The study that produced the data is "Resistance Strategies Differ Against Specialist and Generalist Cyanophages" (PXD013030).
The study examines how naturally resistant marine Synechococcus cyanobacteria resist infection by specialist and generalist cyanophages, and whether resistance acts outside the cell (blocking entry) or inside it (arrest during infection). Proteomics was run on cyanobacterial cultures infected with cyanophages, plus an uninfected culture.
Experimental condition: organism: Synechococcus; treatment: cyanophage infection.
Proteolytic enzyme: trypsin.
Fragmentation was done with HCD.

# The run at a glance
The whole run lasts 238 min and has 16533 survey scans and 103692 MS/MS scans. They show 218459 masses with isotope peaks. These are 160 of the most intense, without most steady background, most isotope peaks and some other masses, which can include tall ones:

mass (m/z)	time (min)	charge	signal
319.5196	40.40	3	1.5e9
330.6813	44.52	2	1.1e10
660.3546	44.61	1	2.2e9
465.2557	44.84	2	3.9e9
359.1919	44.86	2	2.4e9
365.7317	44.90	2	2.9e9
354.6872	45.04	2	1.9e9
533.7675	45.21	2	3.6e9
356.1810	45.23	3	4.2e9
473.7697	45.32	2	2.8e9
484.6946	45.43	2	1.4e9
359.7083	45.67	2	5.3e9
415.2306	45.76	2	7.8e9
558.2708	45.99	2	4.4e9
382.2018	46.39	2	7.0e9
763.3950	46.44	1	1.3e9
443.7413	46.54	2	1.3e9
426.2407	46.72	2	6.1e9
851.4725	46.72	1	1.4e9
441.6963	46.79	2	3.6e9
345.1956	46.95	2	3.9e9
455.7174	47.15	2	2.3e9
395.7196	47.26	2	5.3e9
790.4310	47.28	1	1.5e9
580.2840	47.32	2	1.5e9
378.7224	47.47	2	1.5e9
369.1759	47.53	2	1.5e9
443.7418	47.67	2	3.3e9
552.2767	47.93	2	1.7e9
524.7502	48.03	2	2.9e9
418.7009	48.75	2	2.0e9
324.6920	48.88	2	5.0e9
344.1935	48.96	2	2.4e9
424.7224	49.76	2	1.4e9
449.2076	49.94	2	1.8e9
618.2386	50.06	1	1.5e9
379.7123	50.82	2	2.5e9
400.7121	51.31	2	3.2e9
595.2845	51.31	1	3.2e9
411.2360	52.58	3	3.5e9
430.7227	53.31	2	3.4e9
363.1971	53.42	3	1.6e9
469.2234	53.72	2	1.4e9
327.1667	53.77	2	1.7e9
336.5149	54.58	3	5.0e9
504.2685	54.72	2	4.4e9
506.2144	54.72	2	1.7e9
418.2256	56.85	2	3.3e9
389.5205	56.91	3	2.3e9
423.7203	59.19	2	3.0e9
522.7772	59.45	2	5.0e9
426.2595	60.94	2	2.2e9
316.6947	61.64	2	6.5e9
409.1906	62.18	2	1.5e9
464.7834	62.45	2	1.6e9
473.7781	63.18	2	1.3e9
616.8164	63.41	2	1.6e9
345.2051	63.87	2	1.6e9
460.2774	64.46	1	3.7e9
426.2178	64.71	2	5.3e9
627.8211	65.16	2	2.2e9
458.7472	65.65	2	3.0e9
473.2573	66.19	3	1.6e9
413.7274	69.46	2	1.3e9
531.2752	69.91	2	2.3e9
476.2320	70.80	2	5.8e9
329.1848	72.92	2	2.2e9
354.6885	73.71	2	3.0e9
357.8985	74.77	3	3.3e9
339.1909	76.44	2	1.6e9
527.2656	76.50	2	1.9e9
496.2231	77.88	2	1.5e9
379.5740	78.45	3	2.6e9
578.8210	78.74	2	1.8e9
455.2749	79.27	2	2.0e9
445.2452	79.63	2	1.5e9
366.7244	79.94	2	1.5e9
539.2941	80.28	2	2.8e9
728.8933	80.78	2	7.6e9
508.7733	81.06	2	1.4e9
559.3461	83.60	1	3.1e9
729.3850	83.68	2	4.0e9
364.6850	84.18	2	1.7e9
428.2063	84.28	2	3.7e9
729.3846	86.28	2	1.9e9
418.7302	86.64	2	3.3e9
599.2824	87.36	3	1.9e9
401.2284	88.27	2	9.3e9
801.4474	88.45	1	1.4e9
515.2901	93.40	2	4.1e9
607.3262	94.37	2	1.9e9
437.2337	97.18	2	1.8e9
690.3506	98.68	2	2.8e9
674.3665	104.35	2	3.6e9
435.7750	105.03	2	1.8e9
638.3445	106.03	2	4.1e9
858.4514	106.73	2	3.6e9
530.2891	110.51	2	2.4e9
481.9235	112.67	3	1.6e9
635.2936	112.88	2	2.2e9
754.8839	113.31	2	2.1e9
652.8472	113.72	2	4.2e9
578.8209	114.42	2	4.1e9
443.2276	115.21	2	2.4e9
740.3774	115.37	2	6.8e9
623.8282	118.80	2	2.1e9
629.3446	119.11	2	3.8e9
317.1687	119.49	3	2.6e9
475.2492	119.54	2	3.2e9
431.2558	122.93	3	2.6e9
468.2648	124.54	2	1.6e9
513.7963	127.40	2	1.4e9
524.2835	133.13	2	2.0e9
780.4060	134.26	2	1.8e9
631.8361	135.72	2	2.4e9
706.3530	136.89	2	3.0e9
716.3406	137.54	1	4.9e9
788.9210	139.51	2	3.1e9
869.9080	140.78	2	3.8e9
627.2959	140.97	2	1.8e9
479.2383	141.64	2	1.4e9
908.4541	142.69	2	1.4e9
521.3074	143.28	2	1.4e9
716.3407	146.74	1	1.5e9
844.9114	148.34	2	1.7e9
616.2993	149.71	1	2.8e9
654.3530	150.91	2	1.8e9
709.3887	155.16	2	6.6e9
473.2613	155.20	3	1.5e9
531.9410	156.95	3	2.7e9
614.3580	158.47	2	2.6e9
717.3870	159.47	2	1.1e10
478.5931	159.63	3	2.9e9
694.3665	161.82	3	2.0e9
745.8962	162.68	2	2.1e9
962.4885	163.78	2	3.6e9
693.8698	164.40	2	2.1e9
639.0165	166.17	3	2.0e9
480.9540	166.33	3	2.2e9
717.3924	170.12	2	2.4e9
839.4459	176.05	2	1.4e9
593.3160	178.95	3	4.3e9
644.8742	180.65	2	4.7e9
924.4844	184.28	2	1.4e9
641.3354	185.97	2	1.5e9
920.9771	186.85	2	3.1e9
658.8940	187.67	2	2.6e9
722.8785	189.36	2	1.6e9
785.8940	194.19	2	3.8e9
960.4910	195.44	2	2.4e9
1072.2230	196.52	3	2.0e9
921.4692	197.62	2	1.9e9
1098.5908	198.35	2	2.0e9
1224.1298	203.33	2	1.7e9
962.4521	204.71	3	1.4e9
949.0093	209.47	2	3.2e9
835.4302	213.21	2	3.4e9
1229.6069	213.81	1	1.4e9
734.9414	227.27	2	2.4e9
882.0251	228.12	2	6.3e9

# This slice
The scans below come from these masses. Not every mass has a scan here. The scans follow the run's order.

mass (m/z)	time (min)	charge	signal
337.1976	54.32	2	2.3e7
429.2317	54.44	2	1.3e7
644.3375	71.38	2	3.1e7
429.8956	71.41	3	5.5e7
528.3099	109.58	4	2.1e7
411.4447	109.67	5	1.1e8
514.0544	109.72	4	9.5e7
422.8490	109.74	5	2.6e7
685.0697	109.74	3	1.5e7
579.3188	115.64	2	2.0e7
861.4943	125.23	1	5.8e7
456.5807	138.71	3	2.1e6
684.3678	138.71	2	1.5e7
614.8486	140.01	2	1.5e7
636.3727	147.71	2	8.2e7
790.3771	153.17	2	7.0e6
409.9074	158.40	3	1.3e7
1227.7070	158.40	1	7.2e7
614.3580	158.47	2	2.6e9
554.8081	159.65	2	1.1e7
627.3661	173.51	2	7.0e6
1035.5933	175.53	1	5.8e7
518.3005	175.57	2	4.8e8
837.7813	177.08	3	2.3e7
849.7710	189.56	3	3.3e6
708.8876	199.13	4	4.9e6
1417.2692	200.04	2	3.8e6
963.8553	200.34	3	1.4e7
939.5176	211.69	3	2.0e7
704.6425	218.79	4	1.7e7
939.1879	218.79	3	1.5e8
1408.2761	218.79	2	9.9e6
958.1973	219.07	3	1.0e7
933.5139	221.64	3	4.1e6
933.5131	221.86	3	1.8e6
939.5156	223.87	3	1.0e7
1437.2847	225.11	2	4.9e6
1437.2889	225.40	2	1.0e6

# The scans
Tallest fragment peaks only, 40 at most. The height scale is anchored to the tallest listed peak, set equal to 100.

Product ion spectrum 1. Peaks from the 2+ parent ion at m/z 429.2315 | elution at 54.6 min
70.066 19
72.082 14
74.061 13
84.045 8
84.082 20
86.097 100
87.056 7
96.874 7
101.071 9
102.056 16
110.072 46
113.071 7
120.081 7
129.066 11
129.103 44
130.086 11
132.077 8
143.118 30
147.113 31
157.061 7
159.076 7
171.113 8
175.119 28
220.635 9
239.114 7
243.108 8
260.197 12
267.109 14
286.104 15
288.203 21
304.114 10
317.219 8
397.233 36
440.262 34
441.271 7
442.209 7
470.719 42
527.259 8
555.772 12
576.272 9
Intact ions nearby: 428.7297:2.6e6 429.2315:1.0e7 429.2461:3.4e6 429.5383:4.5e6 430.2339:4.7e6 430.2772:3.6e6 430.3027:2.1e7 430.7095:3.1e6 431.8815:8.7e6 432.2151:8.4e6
Assignment: HELAM[+15.9949]LK (confident)
What each peak is:
- 84.045: imm. E-H2O
- 84.082: imm. K-NH3
- 86.097: imm. L/I
- 102.056: imm. E
- 110.072: imm. H
- 129.103: y1-H2O
- 130.086: y1-NH3
- 147.113: y1
- 239.114: a2
- 260.197: y2
- 267.109: b2
- 397.233: precursor-CH4SO^2

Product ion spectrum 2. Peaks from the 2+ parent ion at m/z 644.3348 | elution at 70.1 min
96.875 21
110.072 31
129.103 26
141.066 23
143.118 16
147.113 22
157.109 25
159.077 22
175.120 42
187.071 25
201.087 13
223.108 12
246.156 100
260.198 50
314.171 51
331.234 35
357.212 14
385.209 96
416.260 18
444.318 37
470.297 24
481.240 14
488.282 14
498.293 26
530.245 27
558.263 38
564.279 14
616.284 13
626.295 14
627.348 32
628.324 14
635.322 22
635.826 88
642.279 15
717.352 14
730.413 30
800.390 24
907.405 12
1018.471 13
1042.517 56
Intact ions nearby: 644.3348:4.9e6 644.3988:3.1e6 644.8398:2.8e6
Assignment: RQASDIEIEAR (fairly confident)
What each peak is:
- 157.109: y1-H2O
- 175.120: y1
- 246.156: y2
- 314.171: int(IEA)
- 488.282: y4
- 558.263: b5
- 635.826: precursor-NH3^2
- 730.413: y6
- 800.390: b7
- 1042.517: b9

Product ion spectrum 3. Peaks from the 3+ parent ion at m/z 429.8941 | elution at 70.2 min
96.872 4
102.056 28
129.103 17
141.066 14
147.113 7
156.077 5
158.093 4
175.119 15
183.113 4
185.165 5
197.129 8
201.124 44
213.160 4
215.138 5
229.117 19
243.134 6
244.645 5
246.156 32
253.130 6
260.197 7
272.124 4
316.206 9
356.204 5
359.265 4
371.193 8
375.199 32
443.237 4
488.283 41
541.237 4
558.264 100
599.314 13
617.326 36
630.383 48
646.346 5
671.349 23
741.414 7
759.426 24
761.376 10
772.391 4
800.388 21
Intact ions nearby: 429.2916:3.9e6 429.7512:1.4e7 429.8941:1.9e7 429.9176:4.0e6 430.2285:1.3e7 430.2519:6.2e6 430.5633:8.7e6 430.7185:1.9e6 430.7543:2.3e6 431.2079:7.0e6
The same neutral mass as scan 2, in a different charge state and at about the same time. The peaks in common include that scan's b5, b7, y1, y2 and y4.
Assignment: RQASDIEIEAR (confident)
What each peak is:
- 102.056: imm. E
- 158.093: y1-NH3
- 175.119: y1
- 201.124: int(DI-CO)
- 215.138: int(IE-CO)
- 229.117: int(DI)
- 243.134: int(IE)
- 244.645: y4^2
- 246.156: y2
- 356.204: b3
- 375.199: y3
- 443.237: b4
- 488.283: y4
- 541.237: b5-NH3
- 558.264: b5
- 599.314: y5-H2O
- 617.326: y5
- 671.349: b6
- 772.391: a7
- 800.388: b7

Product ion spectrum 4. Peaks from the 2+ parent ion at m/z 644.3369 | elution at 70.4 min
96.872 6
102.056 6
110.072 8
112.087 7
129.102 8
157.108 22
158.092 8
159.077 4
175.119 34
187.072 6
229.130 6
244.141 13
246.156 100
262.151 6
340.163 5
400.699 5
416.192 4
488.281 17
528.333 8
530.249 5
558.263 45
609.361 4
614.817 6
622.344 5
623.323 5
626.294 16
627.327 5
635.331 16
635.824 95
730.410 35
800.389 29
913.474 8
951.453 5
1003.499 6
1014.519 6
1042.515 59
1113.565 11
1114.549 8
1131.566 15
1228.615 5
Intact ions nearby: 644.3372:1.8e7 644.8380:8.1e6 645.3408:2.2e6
The same neutral mass as scan 3, in a different charge state and at about the same time. Recurring here: that scan's b5, b7, y1, y2 and y4.
Assignment: RQASDIEIEAR (confident)
What each peak is:
- 102.056: imm. E
- 112.087: imm. R-NH3
- 157.108: y1-H2O
- 158.092: y1-NH3
- 159.077: int(AS)
- 175.119: y1
- 229.130: y2-NH3
- 246.156: y2
- 400.699: b7^2
- 488.281: y4
- 558.263: b5
- 635.331: precursor-H2O^2
- 635.824: precursor-NH3^2
- 730.410: y6
- 800.389: b7
- 913.474: b8
- 1003.499: y9
- 1014.519: a9
- 1042.515: b9
- 1131.566: y10

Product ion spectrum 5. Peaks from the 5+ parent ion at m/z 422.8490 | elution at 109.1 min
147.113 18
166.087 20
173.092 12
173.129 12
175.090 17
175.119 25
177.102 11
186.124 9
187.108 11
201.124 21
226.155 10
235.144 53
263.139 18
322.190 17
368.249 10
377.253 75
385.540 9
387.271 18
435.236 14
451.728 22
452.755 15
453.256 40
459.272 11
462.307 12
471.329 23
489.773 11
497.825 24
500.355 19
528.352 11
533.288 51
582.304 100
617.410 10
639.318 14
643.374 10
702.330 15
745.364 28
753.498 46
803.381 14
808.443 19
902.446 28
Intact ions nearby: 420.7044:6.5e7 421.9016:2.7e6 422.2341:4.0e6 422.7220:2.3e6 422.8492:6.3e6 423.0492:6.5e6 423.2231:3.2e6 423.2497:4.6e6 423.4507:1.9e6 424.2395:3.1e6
Assignment: VTKEESIDLTAGIPK[+57.0215]PVKK (doubtful); alternatively VTKEESIDLTAGIPKPVK[+57.0215]K (doubtful)
What each peak is (first sequence):
- 147.113: y1
- 173.129: a2
- 201.124: b2
- 377.253: y6^2
- 451.728: b8^2
- 462.307: y8^2
- 471.329: y4
- 497.825: y9^2
- 753.498: y6
- 902.446: b8

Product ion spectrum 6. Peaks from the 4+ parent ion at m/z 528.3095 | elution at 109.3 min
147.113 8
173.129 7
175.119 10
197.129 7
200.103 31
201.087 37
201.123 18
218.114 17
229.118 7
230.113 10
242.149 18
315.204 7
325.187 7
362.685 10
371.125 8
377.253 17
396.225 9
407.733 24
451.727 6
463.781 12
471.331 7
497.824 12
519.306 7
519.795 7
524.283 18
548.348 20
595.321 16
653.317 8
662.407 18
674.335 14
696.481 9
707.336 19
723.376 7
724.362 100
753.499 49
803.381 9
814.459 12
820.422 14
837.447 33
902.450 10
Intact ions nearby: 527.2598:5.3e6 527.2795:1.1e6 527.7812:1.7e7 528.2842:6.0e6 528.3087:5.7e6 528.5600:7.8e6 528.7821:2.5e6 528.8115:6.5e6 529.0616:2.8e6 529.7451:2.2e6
Assignment: VTKEESIDLTAGIPK[+57.0215]PVKK (leaning)
What each peak is:
- 147.113: y1
- 173.129: a2
- 201.123: b2
- 230.113: int(TAG)
- 242.149: int(AGI)
- 377.253: y6^2
- 451.727: b8^2
- 471.331: y4
- 497.824: y9^2
- 548.348: y10^2
- 662.407: y12^2
- 674.335: b6
- 753.499: y6
- 902.450: b8

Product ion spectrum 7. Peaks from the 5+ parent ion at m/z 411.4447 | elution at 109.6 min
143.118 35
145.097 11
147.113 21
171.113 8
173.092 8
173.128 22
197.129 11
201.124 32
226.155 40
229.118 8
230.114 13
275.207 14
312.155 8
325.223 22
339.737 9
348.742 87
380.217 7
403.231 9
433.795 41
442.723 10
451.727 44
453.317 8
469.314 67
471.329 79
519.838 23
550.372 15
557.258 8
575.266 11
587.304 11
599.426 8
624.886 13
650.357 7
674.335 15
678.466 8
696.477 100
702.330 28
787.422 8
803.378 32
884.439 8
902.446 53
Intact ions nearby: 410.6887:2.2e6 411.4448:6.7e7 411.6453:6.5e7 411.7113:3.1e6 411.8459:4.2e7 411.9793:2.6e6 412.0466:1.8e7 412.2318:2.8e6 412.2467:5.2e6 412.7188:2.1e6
Assignment: VTKEESIDLTAGIPKPVKK (confident)
What each peak is:
- 143.118: int(GI-CO)
- 145.097: int(TA-CO)
- 147.113: y1
- 171.113: int(GI)
- 173.092: int(TA)
- 173.128: a2
- 197.129: int(PV)
- 201.124: b2
- 226.155: int(PK)
- 229.118: int(ID)
- 230.114: int(TAG)
- 275.207: y2
- 325.223: int(KPV)
- 348.742: y6^2
- 433.795: y8^2
- 442.723: b8-H2O^2
- 451.727: b8^2
- 453.317: y4-H2O
- 469.314: y9^2
- 471.329: y4
- 519.838: y10^2
- 550.372: int(PKPVK)
- 587.304: b5
- 599.426: y5
- 624.886: y12-H2O^2
- 674.335: b6
- 696.477: y6
- 787.422: b7
- 884.439: b8-H2O
- 902.446: b8

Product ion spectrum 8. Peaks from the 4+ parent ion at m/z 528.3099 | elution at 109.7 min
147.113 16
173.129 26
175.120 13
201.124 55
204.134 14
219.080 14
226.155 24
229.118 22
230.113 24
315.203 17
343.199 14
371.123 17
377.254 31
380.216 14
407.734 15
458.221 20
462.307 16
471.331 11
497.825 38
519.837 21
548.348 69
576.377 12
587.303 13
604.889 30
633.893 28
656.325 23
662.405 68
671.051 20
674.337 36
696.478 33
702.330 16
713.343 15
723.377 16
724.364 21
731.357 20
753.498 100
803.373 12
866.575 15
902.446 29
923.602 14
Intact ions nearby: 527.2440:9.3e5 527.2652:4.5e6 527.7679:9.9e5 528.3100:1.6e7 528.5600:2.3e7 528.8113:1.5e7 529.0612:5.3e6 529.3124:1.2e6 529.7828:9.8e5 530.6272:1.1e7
Against scan 7, the neutral mass is about 57.02 Da heavier. Recurring here: scan 7's b2, b5, b6, b8, y1 and y4. Moved by the same mass, divided by the ion's charge: scan 7's y6 to 753.498, y6^2 to 377.254, y8^2 to 462.307, y9^2 to 497.825, y10^2 to 548.348.
Assignment: VTKEESIDLTAGIPK[+57.0215]PVKK (leaning)
What each peak is:
- 147.113: y1
- 173.129: a2
- 201.124: b2
- 229.118: int(ID)
- 230.113: int(TAG)
- 343.199: int(LTAG)
- 377.254: y6^2
- 462.307: y8^2
- 471.331: y4
- 497.825: y9^2
- 548.348: y10^2
- 587.303: b5
- 604.889: y11^2
- 656.325: b6-H2O
- 662.405: y12^2
- 671.051: y18^3
- 674.337: b6
- 753.498: y6
- 866.575: y7
- 902.446: b8
- 923.602: y8

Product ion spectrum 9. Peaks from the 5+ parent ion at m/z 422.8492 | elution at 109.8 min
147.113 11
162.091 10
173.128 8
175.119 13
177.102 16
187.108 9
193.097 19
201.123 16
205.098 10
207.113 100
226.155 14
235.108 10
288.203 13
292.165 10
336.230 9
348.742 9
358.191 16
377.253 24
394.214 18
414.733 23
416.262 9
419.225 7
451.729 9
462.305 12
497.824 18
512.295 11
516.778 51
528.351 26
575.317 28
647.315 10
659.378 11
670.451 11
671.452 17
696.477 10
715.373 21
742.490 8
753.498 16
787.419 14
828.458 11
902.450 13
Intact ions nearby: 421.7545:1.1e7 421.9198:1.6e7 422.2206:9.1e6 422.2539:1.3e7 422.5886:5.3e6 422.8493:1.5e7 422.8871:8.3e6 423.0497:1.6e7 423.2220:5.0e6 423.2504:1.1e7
Assignment: VTKEESIDLTAGIPKPVK[+57.0215]K (doubtful)
What each peak is:
- 147.113: y1
- 173.128: a2
- 201.123: b2
- 377.253: y6^2
- 394.214: b7^2
- 451.729: b8^2
- 462.305: y8^2
- 497.824: y9^2
- 528.351: y4
- 753.498: y6
- 787.419: b7
- 902.450: b8

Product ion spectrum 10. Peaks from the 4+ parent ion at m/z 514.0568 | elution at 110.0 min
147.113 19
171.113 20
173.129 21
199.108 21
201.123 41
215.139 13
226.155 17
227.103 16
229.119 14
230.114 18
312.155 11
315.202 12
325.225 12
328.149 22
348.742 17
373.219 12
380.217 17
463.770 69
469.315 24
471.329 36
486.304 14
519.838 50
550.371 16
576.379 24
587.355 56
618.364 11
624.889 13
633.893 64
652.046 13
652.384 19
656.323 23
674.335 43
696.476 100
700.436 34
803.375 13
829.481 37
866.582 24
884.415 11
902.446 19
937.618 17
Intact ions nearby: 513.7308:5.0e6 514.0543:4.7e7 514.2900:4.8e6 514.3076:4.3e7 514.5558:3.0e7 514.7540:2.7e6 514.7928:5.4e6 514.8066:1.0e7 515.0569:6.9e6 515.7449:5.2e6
The same neutral mass as scan 7, at another charge and at about the same time. Recurring here: scan 7's b6, b8, y1, y4, y6, y6^2, y9^2 and y10^2.
Assignment: VTKEESIDLTAGIPKPVKK (fairly confident)
What each peak is:
- 147.113: y1
- 171.113: int(GI)
- 173.129: a2
- 201.123: b2
- 215.139: int(LT)
- 226.155: int(PK)
- 229.119: int(ID)
- 230.114: int(TAG)
- 325.225: int(KPV)
- 348.742: y6^2
- 469.315: y9^2
- 471.329: y4
- 519.838: y10^2
- 550.371: int(PKPVK)
- 576.379: y11^2
- 618.364: y17^3
- 624.889: y12-H2O^2
- 633.893: y12^2
- 652.046: y18^3
- 652.384: y18^3 13C
- 656.323: b6-H2O
- 674.335: b6
- 696.476: y6
- 866.582: y8
- 902.446: b8
- 937.618: y9

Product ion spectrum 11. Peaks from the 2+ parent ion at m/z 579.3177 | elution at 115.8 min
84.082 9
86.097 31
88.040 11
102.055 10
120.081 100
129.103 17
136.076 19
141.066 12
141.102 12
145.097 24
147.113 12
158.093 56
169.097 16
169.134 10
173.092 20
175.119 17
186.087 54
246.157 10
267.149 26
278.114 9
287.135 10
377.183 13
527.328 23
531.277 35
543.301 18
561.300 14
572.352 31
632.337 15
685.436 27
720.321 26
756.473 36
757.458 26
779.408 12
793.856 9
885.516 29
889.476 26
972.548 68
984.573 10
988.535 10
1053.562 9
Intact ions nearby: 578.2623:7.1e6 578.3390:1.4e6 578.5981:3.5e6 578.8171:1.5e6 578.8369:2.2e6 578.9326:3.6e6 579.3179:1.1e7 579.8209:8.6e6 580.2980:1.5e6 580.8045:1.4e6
Assignment: NASEAINLVAR (confident)
What each peak is:
- 86.097: imm. L/I
- 102.055: imm. E
- 158.093: a2
- 175.119: y1
- 186.087: b2
- 246.157: y2
- 572.352: y5
- 685.436: y6
- 756.473: y7
- 885.516: y8
- 972.548: y9

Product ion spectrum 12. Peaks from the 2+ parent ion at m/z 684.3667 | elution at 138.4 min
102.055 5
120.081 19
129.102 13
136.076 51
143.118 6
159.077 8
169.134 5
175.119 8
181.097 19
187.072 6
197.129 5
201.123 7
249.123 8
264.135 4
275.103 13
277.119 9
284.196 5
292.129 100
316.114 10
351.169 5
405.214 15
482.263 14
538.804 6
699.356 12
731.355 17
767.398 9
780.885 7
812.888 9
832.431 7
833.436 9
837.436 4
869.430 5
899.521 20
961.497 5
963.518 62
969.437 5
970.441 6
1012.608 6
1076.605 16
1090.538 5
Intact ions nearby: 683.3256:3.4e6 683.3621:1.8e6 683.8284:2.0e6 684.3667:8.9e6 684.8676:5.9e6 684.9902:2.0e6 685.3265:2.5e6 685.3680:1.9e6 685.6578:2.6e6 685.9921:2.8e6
Assignment: YQLPVTTTLM[+15.9949]GK (fairly confident)
What each peak is:
- 129.102: y1-H2O
- 136.076: imm. Y
- 169.134: int(PV-CO)
- 197.129: int(PV)
- 201.123: int(VT)
- 264.135: a2
- 275.103: b2-NH3
- 292.129: b2
- 351.169: y3
- 405.214: b3
- 482.263: y9^2
- 538.804: y10^2
- 767.398: y7
- 899.521: y9-CH4SO
- 963.518: y9
- 1012.608: y10-CH4SO
- 1076.605: y10

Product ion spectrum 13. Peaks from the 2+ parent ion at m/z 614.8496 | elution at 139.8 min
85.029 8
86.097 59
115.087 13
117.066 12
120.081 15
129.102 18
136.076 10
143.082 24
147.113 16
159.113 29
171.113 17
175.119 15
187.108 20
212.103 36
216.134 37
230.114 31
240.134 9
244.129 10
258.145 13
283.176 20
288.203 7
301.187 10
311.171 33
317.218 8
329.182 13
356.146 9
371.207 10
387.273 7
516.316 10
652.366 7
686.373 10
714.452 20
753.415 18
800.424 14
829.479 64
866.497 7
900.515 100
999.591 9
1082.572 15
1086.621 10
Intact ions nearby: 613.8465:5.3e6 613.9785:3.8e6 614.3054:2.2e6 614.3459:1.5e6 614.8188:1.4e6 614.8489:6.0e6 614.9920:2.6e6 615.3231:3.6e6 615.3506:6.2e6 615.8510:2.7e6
Assignment: AASVAN[+0.9840]VVEVLR (confident)
What each peak is:
- 86.097: imm. L/I
- 115.087: a2
- 143.082: b2
- 159.113: int(SV-CO)
- 171.113: int(VA)
- 175.119: y1
- 187.108: int(SV)
- 212.103: b3-H2O
- 230.114: b3
- 240.134: int(ASV-H2O)
- 258.145: int(ASV)
- 288.203: y2
- 301.187: a4
- 311.171: b4-H2O
- 329.182: b4
- 387.273: y3
- 516.316: y4
- 714.452: y6
- 829.479: y7
- 900.515: y8
- 999.591: y9
- 1086.621: y10

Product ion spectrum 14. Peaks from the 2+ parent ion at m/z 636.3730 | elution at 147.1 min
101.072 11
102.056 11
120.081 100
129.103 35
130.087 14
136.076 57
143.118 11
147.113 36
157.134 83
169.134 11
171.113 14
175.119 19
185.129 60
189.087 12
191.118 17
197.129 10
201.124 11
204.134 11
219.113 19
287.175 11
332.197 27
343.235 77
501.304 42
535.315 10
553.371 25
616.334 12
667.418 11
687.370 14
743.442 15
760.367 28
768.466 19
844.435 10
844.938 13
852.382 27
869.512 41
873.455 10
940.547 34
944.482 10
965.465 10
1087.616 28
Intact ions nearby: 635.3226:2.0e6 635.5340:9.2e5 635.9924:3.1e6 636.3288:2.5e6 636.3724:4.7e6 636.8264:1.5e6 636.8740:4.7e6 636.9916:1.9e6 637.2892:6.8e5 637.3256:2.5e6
Assignment: ALFATTNPIPVK (confident)
What each peak is:
- 120.081: imm. F
- 129.103: y1-H2O
- 130.087: y1-NH3
- 147.113: y1
- 157.134: a2
- 169.134: int(PV-CO)
- 185.129: b2
- 191.118: int(FA-CO)
- 197.129: int(PV)
- 219.113: int(FA)
- 332.197: b3
- 343.235: y3
- 553.371: y5
- 667.418: y6
- 768.466: y7
- 869.512: y8
- 940.547: y9
- 1087.616: y10

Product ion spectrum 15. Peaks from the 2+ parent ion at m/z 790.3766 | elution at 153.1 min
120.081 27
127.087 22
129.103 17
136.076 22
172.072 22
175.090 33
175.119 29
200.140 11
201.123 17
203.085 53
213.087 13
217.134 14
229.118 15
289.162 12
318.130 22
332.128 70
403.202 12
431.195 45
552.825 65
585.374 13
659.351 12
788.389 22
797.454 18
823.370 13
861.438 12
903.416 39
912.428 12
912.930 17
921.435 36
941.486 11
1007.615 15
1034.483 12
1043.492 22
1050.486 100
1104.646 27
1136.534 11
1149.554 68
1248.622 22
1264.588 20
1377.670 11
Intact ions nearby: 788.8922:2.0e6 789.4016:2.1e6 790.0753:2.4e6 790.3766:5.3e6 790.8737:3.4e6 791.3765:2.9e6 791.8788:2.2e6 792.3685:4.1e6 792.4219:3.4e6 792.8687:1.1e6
Assignment: AMEVVFDEQELNR (confident)
What each peak is:
- 120.081: imm. F
- 175.090: a2
- 175.119: y1
- 201.123: int(EV-CO)
- 203.085: b2
- 229.118: int(EV)
- 289.162: y2
- 332.128: b3
- 403.202: a4
- 431.195: b4
- 659.351: y5
- 788.389: y6
- 903.416: y7
- 1050.486: y8
- 1149.554: y9
- 1248.622: y10
- 1377.670: y11

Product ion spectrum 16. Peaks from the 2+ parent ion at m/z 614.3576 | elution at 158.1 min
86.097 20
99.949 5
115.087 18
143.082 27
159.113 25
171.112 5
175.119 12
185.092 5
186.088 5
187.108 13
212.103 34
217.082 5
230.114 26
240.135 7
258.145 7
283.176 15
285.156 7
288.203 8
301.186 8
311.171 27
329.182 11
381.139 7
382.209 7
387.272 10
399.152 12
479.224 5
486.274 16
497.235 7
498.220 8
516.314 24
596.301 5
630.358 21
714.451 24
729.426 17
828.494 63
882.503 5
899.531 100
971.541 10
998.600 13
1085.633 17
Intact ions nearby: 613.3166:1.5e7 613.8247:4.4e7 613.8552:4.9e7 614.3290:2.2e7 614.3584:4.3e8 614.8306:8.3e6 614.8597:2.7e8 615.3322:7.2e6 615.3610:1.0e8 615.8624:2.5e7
Relative to scan 13, this peptide measures about 0.98 Da lighter. Shared peaks include that scan's b2, b3, b4, y1, y2, y3, y4 and y6. Shifted by that mass: that scan's y7 to 828.494, y8 to 899.531, y9 to 998.600, y10 to 1085.633.
Assignment: AASVANVVEVLR (confident)
What each peak is:
- 86.097: imm. L/I
- 115.087: a2
- 143.082: b2
- 159.113: int(SV-CO)
- 171.112: int(VA)
- 175.119: y1
- 186.088: int(AN)
- 187.108: int(SV)
- 212.103: b3-H2O
- 230.114: b3
- 240.135: int(ASV-H2O)
- 258.145: int(ASV)
- 285.156: int(VAN)
- 288.203: y2
- 301.186: a4
- 311.171: b4-H2O
- 329.182: b4
- 382.209: b5-H2O
- 387.272: y3
- 497.235: b6-NH3
- 516.314: y4
- 596.301: b7-NH3
- 714.451: y6
- 828.494: y7
- 882.503: y8-NH3
- 899.531: y8
- 998.600: y9
- 1085.633: y10

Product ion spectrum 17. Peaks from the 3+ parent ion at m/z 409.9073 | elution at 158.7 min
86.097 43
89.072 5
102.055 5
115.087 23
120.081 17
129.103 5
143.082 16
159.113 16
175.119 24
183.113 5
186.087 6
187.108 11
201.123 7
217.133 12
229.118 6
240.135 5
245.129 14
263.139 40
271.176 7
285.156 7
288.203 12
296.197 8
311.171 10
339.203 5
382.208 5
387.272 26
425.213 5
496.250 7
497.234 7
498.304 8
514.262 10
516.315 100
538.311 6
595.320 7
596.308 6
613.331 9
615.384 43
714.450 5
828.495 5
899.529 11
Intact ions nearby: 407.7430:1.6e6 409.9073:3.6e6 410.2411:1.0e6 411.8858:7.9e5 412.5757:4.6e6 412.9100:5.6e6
Same neutral mass as scan 16, in a different charge state. The peaks in common include that scan's b2, y1, y2, y3, y4, y6, y7 and y8.
Assignment: AASVANVVEVLR (confident)
What each peak is:
- 86.097: imm. L/I
- 102.055: imm. E
- 115.087: a2
- 143.082: b2
- 159.113: int(SV-CO)
- 175.119: y1
- 186.087: int(AN)
- 187.108: int(SV)
- 201.123: int(VE-CO)
- 229.118: int(VE)
- 271.176: y2-NH3
- 285.156: int(VAN)
- 288.203: y2
- 311.171: b4-H2O
- 382.208: b5-H2O
- 387.272: y3
- 496.250: b6-H2O
- 497.234: b6-NH3
- 498.304: y4-H2O
- 514.262: b6
- 516.315: y4
- 595.320: b7-H2O
- 596.308: b7-NH3
- 613.331: b7
- 615.384: y5
- 714.450: y6
- 828.495: y7
- 899.529: y8

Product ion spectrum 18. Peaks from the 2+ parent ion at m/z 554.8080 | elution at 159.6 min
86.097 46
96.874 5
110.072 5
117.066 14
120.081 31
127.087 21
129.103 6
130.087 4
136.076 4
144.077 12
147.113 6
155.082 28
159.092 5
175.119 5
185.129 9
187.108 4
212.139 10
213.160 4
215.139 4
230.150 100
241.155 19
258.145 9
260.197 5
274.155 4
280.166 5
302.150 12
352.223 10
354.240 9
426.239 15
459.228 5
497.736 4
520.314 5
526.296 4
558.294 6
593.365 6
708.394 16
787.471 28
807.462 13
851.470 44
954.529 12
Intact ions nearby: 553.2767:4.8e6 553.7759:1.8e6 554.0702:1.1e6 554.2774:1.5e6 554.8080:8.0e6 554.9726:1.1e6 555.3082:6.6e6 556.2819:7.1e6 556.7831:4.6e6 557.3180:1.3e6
Assignment: none found

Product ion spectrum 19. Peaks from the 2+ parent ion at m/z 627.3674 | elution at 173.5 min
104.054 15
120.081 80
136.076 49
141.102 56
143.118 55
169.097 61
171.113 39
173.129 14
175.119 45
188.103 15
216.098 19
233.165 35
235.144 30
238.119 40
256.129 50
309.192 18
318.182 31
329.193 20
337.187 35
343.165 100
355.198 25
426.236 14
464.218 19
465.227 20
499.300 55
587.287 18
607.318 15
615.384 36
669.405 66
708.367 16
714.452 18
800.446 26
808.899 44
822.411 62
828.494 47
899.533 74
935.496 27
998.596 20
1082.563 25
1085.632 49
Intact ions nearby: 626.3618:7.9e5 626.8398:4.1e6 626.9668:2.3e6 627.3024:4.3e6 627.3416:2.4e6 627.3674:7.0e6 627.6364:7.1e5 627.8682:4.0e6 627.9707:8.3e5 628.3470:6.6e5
Compared with scan 16, the neutral mass is about 26.02 Da heavier. The peaks in common include that scan's y1, y6, y7, y8, y9 and y10. Shifted by that mass: that scan's b2 to 169.097, b3 to 256.129, b4 to 355.198.
Assignment: [+26.0157]-AASVANVVEVLR (fairly confident)
What each peak is:
- 141.102: a2
- 169.097: b2
- 175.119: y1
- 238.119: b3-H2O
- 256.129: b3
- 337.187: b4-H2O
- 355.198: b4
- 426.236: b5
- 615.384: y5
- 714.452: y6
- 828.494: y7
- 899.533: y8
- 998.596: y9
- 1085.632: y10

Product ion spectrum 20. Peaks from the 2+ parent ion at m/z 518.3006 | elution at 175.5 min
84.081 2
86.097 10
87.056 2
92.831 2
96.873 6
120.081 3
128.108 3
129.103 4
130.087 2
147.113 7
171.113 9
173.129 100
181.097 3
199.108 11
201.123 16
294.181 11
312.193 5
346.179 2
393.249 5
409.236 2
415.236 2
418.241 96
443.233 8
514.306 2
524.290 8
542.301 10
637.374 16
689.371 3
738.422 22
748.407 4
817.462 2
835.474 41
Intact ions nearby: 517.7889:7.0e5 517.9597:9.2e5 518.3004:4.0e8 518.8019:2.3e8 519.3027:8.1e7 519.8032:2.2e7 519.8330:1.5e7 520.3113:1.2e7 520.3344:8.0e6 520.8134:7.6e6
Assignment: SIPTLMVFK (confident)
What each peak is:
- 84.081: imm. K-NH3
- 86.097: imm. L/I
- 120.081: imm. F
- 129.103: y1-H2O
- 130.087: y1-NH3
- 147.113: y1
- 171.113: int(PT-CO)
- 173.129: a2
- 181.097: int(PT-H2O)
- 199.108: int(PT)
- 201.123: b2
- 294.181: y2
- 312.193: int(IPT)
- 346.179: int(TLM)
- 393.249: y3
- 409.236: y7-H2O^2
- 418.241: y7^2
- 443.233: int(PTLM)
- 524.290: y4
- 542.301: int(PTLMV)
- 637.374: y5
- 689.371: int(PTLMVF)
- 738.422: y6
- 817.462: y7-H2O
- 835.474: y7

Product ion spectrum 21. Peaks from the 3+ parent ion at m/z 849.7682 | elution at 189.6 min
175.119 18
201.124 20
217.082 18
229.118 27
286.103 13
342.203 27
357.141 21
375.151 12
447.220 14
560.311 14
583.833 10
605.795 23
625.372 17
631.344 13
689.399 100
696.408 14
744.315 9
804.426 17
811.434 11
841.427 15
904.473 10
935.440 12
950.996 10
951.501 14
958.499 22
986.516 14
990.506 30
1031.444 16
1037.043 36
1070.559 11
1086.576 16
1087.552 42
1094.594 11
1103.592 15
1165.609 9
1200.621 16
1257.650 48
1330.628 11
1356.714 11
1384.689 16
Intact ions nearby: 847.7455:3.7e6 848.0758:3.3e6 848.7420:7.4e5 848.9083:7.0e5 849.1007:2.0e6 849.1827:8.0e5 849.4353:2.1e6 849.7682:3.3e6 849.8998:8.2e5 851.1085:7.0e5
Assignment: TDSAVTAGVREDQIIWDPGLGFAK with an M+1 precursor (confident)
What each peak is:
- 201.124: y2-NH3
- 217.082: b2
- 286.103: b3-H2O
- 357.141: b4-H2O
- 375.151: b4
- 689.399: y7
- 804.426: y8
- 950.996: y17^2
- 951.501: y17^2 13C
- 958.499: b10
- 986.516: y18^2
- 990.506: y9
- 1037.043: y19^2
- 1086.576: y20^2
- 1103.592: y10
- 1165.609: y22^2
- 1330.628: b13

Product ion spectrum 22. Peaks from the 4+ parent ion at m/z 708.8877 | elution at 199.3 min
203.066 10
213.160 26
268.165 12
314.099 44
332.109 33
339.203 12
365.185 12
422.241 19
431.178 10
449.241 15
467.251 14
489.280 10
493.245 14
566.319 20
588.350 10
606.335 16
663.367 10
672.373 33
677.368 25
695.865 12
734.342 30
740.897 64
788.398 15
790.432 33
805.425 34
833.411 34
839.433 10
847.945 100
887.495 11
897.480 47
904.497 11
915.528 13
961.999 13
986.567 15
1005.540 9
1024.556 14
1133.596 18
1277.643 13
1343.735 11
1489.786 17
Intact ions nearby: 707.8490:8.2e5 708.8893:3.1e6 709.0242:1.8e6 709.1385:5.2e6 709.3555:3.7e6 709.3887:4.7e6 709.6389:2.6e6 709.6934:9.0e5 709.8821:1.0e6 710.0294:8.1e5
Assignment: VLN[+0.9840]GLKETYNSLGVPIGATVQAIQAM[+15.9949]K (leaning); alternatively VLNGLKETYN[+0.9840]SLGVPIGATVQAIQAM[+15.9949]K (doubtful)
What each peak is (first sequence):
- 213.160: b2
- 268.165: int(PIG)
- 339.203: int(PIGA)
- 365.185: y3
- 493.245: y4
- 606.335: y5
- 663.367: y13-H2O^2
- 672.373: y13^2
- 677.368: y6
- 695.865: b13^2
- 788.398: y7-NH3
- 805.425: y7
- 904.497: y8
- 1005.540: y9
- 1133.596: b10
- 1343.735: y13
- 1489.786: b14

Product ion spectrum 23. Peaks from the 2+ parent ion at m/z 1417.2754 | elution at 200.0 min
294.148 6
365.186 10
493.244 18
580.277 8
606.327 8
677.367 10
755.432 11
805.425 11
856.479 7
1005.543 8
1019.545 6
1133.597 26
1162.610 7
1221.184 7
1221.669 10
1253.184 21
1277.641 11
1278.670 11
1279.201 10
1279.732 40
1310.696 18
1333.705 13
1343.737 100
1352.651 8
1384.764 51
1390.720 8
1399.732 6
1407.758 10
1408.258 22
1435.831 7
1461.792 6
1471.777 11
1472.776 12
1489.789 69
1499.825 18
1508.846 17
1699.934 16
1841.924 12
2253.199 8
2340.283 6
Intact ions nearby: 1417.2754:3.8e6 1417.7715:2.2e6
Assignment: VLN[+0.9840]GLKETYNSLGVPIGATVQAIQAM[+15.9949]K with an M+1 precursor (fairly confident)
What each peak is:
- 294.148: y2
- 365.186: y3
- 493.244: y4
- 606.327: y5
- 677.367: y6
- 755.432: b7
- 805.425: y7
- 856.479: b8
- 1005.543: y9
- 1019.545: b9
- 1133.597: b10
- 1221.184: y24-CH4SO^2
- 1253.184: y24^2
- 1279.732: y13-CH4SO
- 1310.696: y25^2
- 1333.705: b12
- 1343.737: y13
- 1384.764: precursor-CH4SO^2
- 1390.720: b13
- 1407.758: precursor-H2O^2
- 1408.258: precursor-NH3^2
- 1435.831: y15-CH4SO
- 1461.792: a14
- 1471.777: b14-H2O
- 1472.776: b14-NH3
- 1489.789: b14
- 1499.825: y15
- 1699.934: b16
- 2340.283: b23

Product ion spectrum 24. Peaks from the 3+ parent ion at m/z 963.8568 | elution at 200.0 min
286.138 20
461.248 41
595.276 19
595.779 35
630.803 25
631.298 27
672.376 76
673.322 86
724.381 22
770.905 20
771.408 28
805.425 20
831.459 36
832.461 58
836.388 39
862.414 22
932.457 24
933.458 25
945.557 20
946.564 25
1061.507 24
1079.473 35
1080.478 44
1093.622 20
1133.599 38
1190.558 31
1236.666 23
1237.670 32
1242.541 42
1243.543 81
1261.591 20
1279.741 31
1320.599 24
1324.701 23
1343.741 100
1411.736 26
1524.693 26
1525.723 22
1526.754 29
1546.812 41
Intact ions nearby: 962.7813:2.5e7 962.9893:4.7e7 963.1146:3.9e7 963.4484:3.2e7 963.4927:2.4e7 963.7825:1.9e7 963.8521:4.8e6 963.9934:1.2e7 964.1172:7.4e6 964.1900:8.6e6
Assignment: VLNGLK[+58.0055]ETYNSLGVPIGATVQAIQAM[+15.9949]K (doubtful)
What each peak is:
- 630.803: b11-NH3^2
- 672.376: y13^2
- 724.381: b13^2
- 805.425: y7
- 1133.599: y11
- 1279.741: y13-CH4SO
- 1343.741: y13
- 1546.812: b14

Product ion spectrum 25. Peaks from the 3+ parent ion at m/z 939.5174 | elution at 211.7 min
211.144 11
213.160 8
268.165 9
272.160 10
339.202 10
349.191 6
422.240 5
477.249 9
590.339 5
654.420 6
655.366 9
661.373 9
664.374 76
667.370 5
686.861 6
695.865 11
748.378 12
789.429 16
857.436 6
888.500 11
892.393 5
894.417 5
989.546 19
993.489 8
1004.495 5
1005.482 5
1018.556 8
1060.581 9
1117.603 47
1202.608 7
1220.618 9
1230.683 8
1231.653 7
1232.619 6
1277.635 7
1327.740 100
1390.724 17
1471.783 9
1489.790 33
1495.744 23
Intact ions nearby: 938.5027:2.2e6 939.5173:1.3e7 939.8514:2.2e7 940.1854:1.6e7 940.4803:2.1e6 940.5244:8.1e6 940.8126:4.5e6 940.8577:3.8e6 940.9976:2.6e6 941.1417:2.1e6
Assignment: VLNGLKETYN[+0.9840]SLGVPIGATVQAIQAMK (leaning); alternatively VLN[+0.9840]GLKETYNSLGVPIGATVQAIQAMK (doubtful)
What each peak is (first sequence):
- 211.144: int(PI)
- 213.160: b2
- 268.165: int(PIG)
- 272.160: int(ATV)
- 339.202: int(PIGA)
- 349.191: y3
- 477.249: y4
- 590.339: y5
- 655.366: y13-H2O^2
- 661.373: y6
- 664.374: y13^2
- 686.861: b13-H2O^2
- 695.865: b13^2
- 789.429: y7
- 888.500: y8
- 989.546: y9
- 1018.556: b9
- 1060.581: y10
- 1117.603: y11
- 1202.608: b11-H2O
- 1220.618: b11
- 1230.683: y12
- 1327.740: y13
- 1390.724: b13
- 1471.783: b14-H2O
- 1489.790: b14

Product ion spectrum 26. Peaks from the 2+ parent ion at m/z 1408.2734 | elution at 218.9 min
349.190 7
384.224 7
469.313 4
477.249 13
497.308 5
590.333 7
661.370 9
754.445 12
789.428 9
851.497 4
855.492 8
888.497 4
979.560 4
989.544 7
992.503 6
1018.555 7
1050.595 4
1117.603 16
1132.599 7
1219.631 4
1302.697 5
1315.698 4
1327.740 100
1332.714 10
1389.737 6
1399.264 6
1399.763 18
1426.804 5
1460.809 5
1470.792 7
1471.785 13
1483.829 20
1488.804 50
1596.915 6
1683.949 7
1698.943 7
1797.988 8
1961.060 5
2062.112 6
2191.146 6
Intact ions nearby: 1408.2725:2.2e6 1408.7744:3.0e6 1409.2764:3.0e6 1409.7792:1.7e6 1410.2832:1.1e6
Assignment: VLNGLKETYNSLGVPIGATVQAIQAMK (confident)
What each peak is:
- 349.190: y3
- 384.224: b4
- 469.313: a5
- 477.249: y4
- 497.308: b5
- 590.333: y5
- 661.370: y6
- 754.445: b7
- 789.428: y7
- 855.492: b8
- 888.497: y8
- 989.544: y9
- 1018.555: b9
- 1117.603: y11
- 1132.599: b10
- 1219.631: b11
- 1315.698: b12-NH3
- 1327.740: y13
- 1332.714: b12
- 1389.737: b13
- 1399.264: precursor-H2O^2
- 1399.763: precursor-NH3^2
- 1426.804: y14
- 1460.809: a14
- 1470.792: b14-H2O
- 1471.785: b14-NH3
- 1483.829: y15
- 1488.804: b14
- 1596.915: y16
- 1683.949: y17
- 1698.943: b16
- 1797.988: y18
- 1961.060: y19
- 2062.112: y20
- 2191.146: y21

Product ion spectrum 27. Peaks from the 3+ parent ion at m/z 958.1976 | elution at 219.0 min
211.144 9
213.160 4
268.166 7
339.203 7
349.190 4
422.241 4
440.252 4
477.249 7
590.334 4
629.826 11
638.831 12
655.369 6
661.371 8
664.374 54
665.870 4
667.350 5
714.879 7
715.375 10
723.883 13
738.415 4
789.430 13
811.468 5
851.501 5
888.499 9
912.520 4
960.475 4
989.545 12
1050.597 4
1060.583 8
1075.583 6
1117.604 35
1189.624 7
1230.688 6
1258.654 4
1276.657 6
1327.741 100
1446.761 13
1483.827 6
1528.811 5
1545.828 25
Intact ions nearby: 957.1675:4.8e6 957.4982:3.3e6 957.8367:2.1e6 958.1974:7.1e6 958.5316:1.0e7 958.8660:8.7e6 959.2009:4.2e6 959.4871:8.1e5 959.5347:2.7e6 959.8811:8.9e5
Assignment: VLNGLK[+57.0215]ETYNSLGVPIGATVQAIQAMK (tentative); alternatively VLNGLKE[+57.0215]TYNSLGVPIGATVQAIQAMK (doubtful); alternatively [+57.0215]-VLNGLKETYNSLGVPIGATVQAIQAMK (doubtful)
What each peak is (first sequence):
- 211.144: int(PI)
- 213.160: b2
- 268.166: int(PIG)
- 339.203: int(PIGA)
- 349.190: y3
- 440.252: int(PIGAT)
- 477.249: y4
- 590.334: y5
- 629.826: b11-H2O^2
- 638.831: b11^2
- 655.369: y13-H2O^2
- 661.371: y6
- 664.374: y13^2
- 714.879: b13-H2O^2
- 715.375: b13-NH3^2
- 723.883: b13^2
- 789.430: y7
- 811.468: b7
- 888.499: y8
- 912.520: b8
- 989.545: y9
- 1060.583: y10
- 1075.583: b9
- 1117.604: y11
- 1189.624: b10
- 1230.688: y12
- 1258.654: b11-H2O
- 1276.657: b11
- 1327.741: y13
- 1446.761: b13
- 1483.827: y15
- 1528.811: b14-NH3
- 1545.828: b14

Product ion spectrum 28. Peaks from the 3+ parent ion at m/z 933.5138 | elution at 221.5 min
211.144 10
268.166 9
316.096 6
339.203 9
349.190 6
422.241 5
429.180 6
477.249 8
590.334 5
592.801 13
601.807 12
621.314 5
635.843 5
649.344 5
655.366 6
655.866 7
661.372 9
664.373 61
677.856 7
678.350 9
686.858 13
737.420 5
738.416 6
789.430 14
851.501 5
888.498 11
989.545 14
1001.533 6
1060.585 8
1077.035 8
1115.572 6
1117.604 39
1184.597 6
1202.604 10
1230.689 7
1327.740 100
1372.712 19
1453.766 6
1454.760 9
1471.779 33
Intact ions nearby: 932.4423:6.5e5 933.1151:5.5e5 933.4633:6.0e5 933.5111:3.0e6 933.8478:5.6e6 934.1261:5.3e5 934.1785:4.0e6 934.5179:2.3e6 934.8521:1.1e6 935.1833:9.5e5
Relative to scan 26, the neutral mass is about 17.01 Da lighter. The peaks in common include that scan's y4, y5, y6, y7, y8, y9, y11 and y13. Moved by the same mass: that scan's b7 to 737.420, b9 to 1001.533, b10 to 1115.572, b11 to 1202.604, b13 to 1372.712.
Assignment: VLN[-17.0265]GLKETYNSLGVPIGATVQAIQAMK (leaning)
What each peak is:
- 211.144: int(PI)
- 268.166: int(PIG)
- 339.203: int(PIGA)
- 349.190: y3
- 477.249: y4
- 590.334: y5
- 592.801: b11-H2O^2
- 601.807: b11^2
- 649.344: b12-H2O^2
- 655.366: y13-H2O^2
- 655.866: y13-NH3^2
- 661.372: y6
- 664.373: y13^2
- 677.856: b13-H2O^2
- 678.350: b13-NH3^2
- 686.858: b13^2
- 737.420: b7
- 789.430: y7
- 888.498: y8
- 989.545: y9
- 1001.533: b9
- 1060.585: y10
- 1115.572: b10
- 1117.604: y11
- 1184.597: b11-H2O
- 1202.604: b11
- 1230.689: y12
- 1327.740: y13
- 1372.712: b13
- 1453.766: b14-H2O
- 1454.760: b14-NH3
- 1471.779: b14

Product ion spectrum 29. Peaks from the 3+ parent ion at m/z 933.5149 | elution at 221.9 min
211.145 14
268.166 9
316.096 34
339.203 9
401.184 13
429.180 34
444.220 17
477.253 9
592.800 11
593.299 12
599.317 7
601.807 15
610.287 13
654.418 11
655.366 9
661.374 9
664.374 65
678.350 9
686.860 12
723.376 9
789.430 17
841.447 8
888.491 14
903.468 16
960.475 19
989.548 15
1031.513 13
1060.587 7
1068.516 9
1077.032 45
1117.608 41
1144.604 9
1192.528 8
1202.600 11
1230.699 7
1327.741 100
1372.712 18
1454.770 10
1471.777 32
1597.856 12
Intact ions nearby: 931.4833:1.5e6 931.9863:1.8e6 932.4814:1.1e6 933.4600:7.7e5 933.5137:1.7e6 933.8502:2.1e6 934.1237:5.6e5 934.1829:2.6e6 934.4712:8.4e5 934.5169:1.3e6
Assignment: VLNGLKETYN[-17.0265]SLGVPIGATVQAIQAMK (doubtful); alternatively VLN[-17.0265]GLKETYNSLGVPIGATVQAIQAMK (doubtful)
What each peak is (first sequence):
- 211.145: int(PI)
- 268.166: int(PIG)
- 339.203: int(PIGA)
- 477.253: y4
- 592.800: b11-H2O^2
- 593.299: b11-NH3^2
- 601.807: b11^2
- 655.366: y13-H2O^2
- 661.374: y6
- 664.374: y13^2
- 678.350: b13-NH3^2
- 686.860: b13^2
- 789.430: y7
- 888.491: y8
- 989.548: y9
- 1060.587: y10
- 1117.608: y11
- 1202.600: b11
- 1230.699: y12
- 1327.741: y13
- 1372.712: b13
- 1454.770: b14-NH3
- 1471.777: b14

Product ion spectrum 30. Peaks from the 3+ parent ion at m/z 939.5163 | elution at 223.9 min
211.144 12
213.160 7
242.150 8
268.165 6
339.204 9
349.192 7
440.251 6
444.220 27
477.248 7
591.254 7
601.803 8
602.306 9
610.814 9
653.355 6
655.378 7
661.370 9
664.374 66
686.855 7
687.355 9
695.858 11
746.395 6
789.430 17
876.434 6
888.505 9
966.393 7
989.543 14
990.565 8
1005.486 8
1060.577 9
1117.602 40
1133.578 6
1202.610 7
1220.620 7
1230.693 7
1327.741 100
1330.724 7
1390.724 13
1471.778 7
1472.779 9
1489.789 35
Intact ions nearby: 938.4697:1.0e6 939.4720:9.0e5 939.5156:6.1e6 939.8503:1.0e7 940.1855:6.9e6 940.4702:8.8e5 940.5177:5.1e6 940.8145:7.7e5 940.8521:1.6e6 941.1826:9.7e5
Relative to scan 26, the neutral mass is about 0.99 Da heavier. Shared peaks include that scan's y3, y4, y6, y7, y8, y9, y11 and y13. Moved by the same mass: that scan's b10 to 1133.578, b11 to 1220.620, b13 to 1390.724, b14 to 1489.789.
Assignment: VLN[+0.9840]GLKETYNSLGVPIGATVQAIQAMK (leaning); alternatively VLNGLKETYN[+0.9840]SLGVPIGATVQAIQAMK (doubtful)
What each peak is (first sequence):
- 211.144: int(PI)
- 213.160: b2
- 242.150: int(IQ)
- 268.165: int(PIG)
- 339.204: int(PIGA)
- 349.192: y3
- 440.251: int(PIGAT)
- 477.248: y4
- 601.803: b11-H2O^2
- 602.306: b11-NH3^2
- 610.814: b11^2
- 655.378: y13-H2O^2
- 661.370: y6
- 664.374: y13^2
- 686.855: b13-H2O^2
- 687.355: b13-NH3^2
- 695.858: b13^2
- 789.430: y7
- 888.505: y8
- 989.543: y9
- 1060.577: y10
- 1117.602: y11
- 1133.578: b10
- 1202.610: b11-H2O
- 1220.620: b11
- 1230.693: y12
- 1327.741: y13
- 1390.724: b13
- 1471.778: b14-H2O
- 1472.779: b14-NH3
- 1489.789: b14

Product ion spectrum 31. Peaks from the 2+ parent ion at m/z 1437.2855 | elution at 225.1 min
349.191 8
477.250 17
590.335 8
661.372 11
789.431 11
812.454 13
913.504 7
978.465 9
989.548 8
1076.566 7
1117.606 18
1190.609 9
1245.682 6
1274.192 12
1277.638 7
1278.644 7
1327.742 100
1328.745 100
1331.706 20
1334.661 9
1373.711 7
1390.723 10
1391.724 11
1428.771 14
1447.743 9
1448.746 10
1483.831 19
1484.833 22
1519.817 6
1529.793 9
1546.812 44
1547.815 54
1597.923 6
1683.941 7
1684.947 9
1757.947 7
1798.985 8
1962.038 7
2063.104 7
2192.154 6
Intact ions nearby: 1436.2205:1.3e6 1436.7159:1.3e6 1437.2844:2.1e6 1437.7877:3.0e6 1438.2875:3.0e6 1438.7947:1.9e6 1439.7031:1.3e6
Against scan 26, this peptide measures about 58.02 Da heavier. Recurring here: scan 26's y5, y6, y7, y9, y11, y13, y15 and y17. Moved by the same mass: scan 26's b7 to 812.454, b8 to 913.504, b9 to 1076.566, b10 to 1190.609, b11 to 1277.638.
Assignment: VLNGLK[+58.0055]ETYNSLGVPIGATVQAIQAMK (leaning)
What each peak is:
- 349.191: y3
- 477.250: y4
- 590.335: y5
- 661.372: y6
- 789.431: y7
- 812.454: b7
- 913.504: b8
- 989.548: y9
- 1076.566: b9
- 1117.606: y11
- 1190.609: b10
- 1245.682: y23^2
- 1274.192: y24^2
- 1277.638: b11
- 1278.644: b11 13C
- 1327.742: y13
- 1328.745: y13 13C
- 1373.711: b12-NH3
- 1390.723: b12
- 1391.724: b12 13C
- 1428.771: precursor-NH3^2
- 1447.743: b13
- 1448.746: b13 13C
- 1483.831: y15
- 1484.833: y15 13C
- 1529.793: b14-NH3
- 1546.812: b14
- 1547.815: b14 13C
- 1683.941: y17
- 1684.947: y17 13C

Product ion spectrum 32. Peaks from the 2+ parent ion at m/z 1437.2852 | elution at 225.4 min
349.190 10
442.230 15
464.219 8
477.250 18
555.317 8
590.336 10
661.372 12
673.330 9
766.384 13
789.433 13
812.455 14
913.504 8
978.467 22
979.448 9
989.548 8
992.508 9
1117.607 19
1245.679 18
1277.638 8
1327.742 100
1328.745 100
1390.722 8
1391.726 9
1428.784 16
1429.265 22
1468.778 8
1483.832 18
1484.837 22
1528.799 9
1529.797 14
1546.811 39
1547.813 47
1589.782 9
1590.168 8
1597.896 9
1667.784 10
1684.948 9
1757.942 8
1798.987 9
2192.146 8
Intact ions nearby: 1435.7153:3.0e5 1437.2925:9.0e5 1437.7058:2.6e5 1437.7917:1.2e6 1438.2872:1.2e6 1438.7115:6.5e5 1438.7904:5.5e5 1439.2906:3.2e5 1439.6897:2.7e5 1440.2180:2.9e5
Assignment: not identified

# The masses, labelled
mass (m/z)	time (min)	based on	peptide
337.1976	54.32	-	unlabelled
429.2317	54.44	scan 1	HELAM[+15.9949]LK
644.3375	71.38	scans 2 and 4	RQASDIEIEAR
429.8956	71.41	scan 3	RQASDIEIEAR
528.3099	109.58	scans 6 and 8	VTKEESIDLTAGIPK[+57.0215]PVKK (uncertain)
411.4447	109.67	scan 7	VTKEESIDLTAGIPKPVKK
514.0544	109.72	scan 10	VTKEESIDLTAGIPKPVKK
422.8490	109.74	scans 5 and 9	VTKEESIDLTAGIPKPVK[+57.0215]K (only a guess)
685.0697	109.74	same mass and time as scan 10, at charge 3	VTKEESIDLTAGIPKPVKK
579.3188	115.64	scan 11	NASEAINLVAR
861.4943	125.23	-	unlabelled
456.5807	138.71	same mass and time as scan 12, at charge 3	YQLPVTTTLM[+15.9949]GK
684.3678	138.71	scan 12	YQLPVTTTLM[+15.9949]GK
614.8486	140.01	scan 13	AASVAN[+0.9840]VVEVLR
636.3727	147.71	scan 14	ALFATTNPIPVK
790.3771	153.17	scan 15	AMEVVFDEQELNR
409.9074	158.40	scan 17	AASVANVVEVLR
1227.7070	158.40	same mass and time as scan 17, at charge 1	AASVANVVEVLR
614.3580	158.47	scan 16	AASVANVVEVLR
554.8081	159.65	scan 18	unlabelled
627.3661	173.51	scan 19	[+26.0157]-AASVANVVEVLR
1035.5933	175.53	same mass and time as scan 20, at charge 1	SIPTLMVFK
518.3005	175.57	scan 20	SIPTLMVFK
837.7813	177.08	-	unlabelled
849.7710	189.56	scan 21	TDSAVTAGVREDQIIWDPGLGFAK with an M+1 precursor
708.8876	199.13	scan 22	VLN[+0.9840]GLKETYNSLGVPIGATVQAIQAM[+15.9949]K (uncertain)
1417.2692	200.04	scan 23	VLN[+0.9840]GLKETYNSLGVPIGATVQAIQAM[+15.9949]K with an M+1 precursor
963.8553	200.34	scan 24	VLNGLK[+58.0055]ETYNSLGVPIGATVQAIQAM[+15.9949]K (only a guess)
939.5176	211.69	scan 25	VLNGLKETYN[+0.9840]SLGVPIGATVQAIQAMK (site uncertain)
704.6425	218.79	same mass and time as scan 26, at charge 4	VLNGLKETYNSLGVPIGATVQAIQAMK
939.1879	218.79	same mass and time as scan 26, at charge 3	VLNGLKETYNSLGVPIGATVQAIQAMK
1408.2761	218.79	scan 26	VLNGLKETYNSLGVPIGATVQAIQAMK
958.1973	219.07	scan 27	VLNGLK[+57.0215]ETYNSLGVPIGATVQAIQAMK (only a guess)
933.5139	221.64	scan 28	VLN[-17.0265]GLKETYNSLGVPIGATVQAIQAMK (uncertain)
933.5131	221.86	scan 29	VLNGLKETYN[-17.0265]SLGVPIGATVQAIQAMK (only a guess)
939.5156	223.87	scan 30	VLN[+0.9840]GLKETYNSLGVPIGATVQAIQAMK (site uncertain)
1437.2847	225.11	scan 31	VLNGLK[+58.0055]ETYNSLGVPIGATVQAIQAMK (uncertain)
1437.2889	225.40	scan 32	unlabelled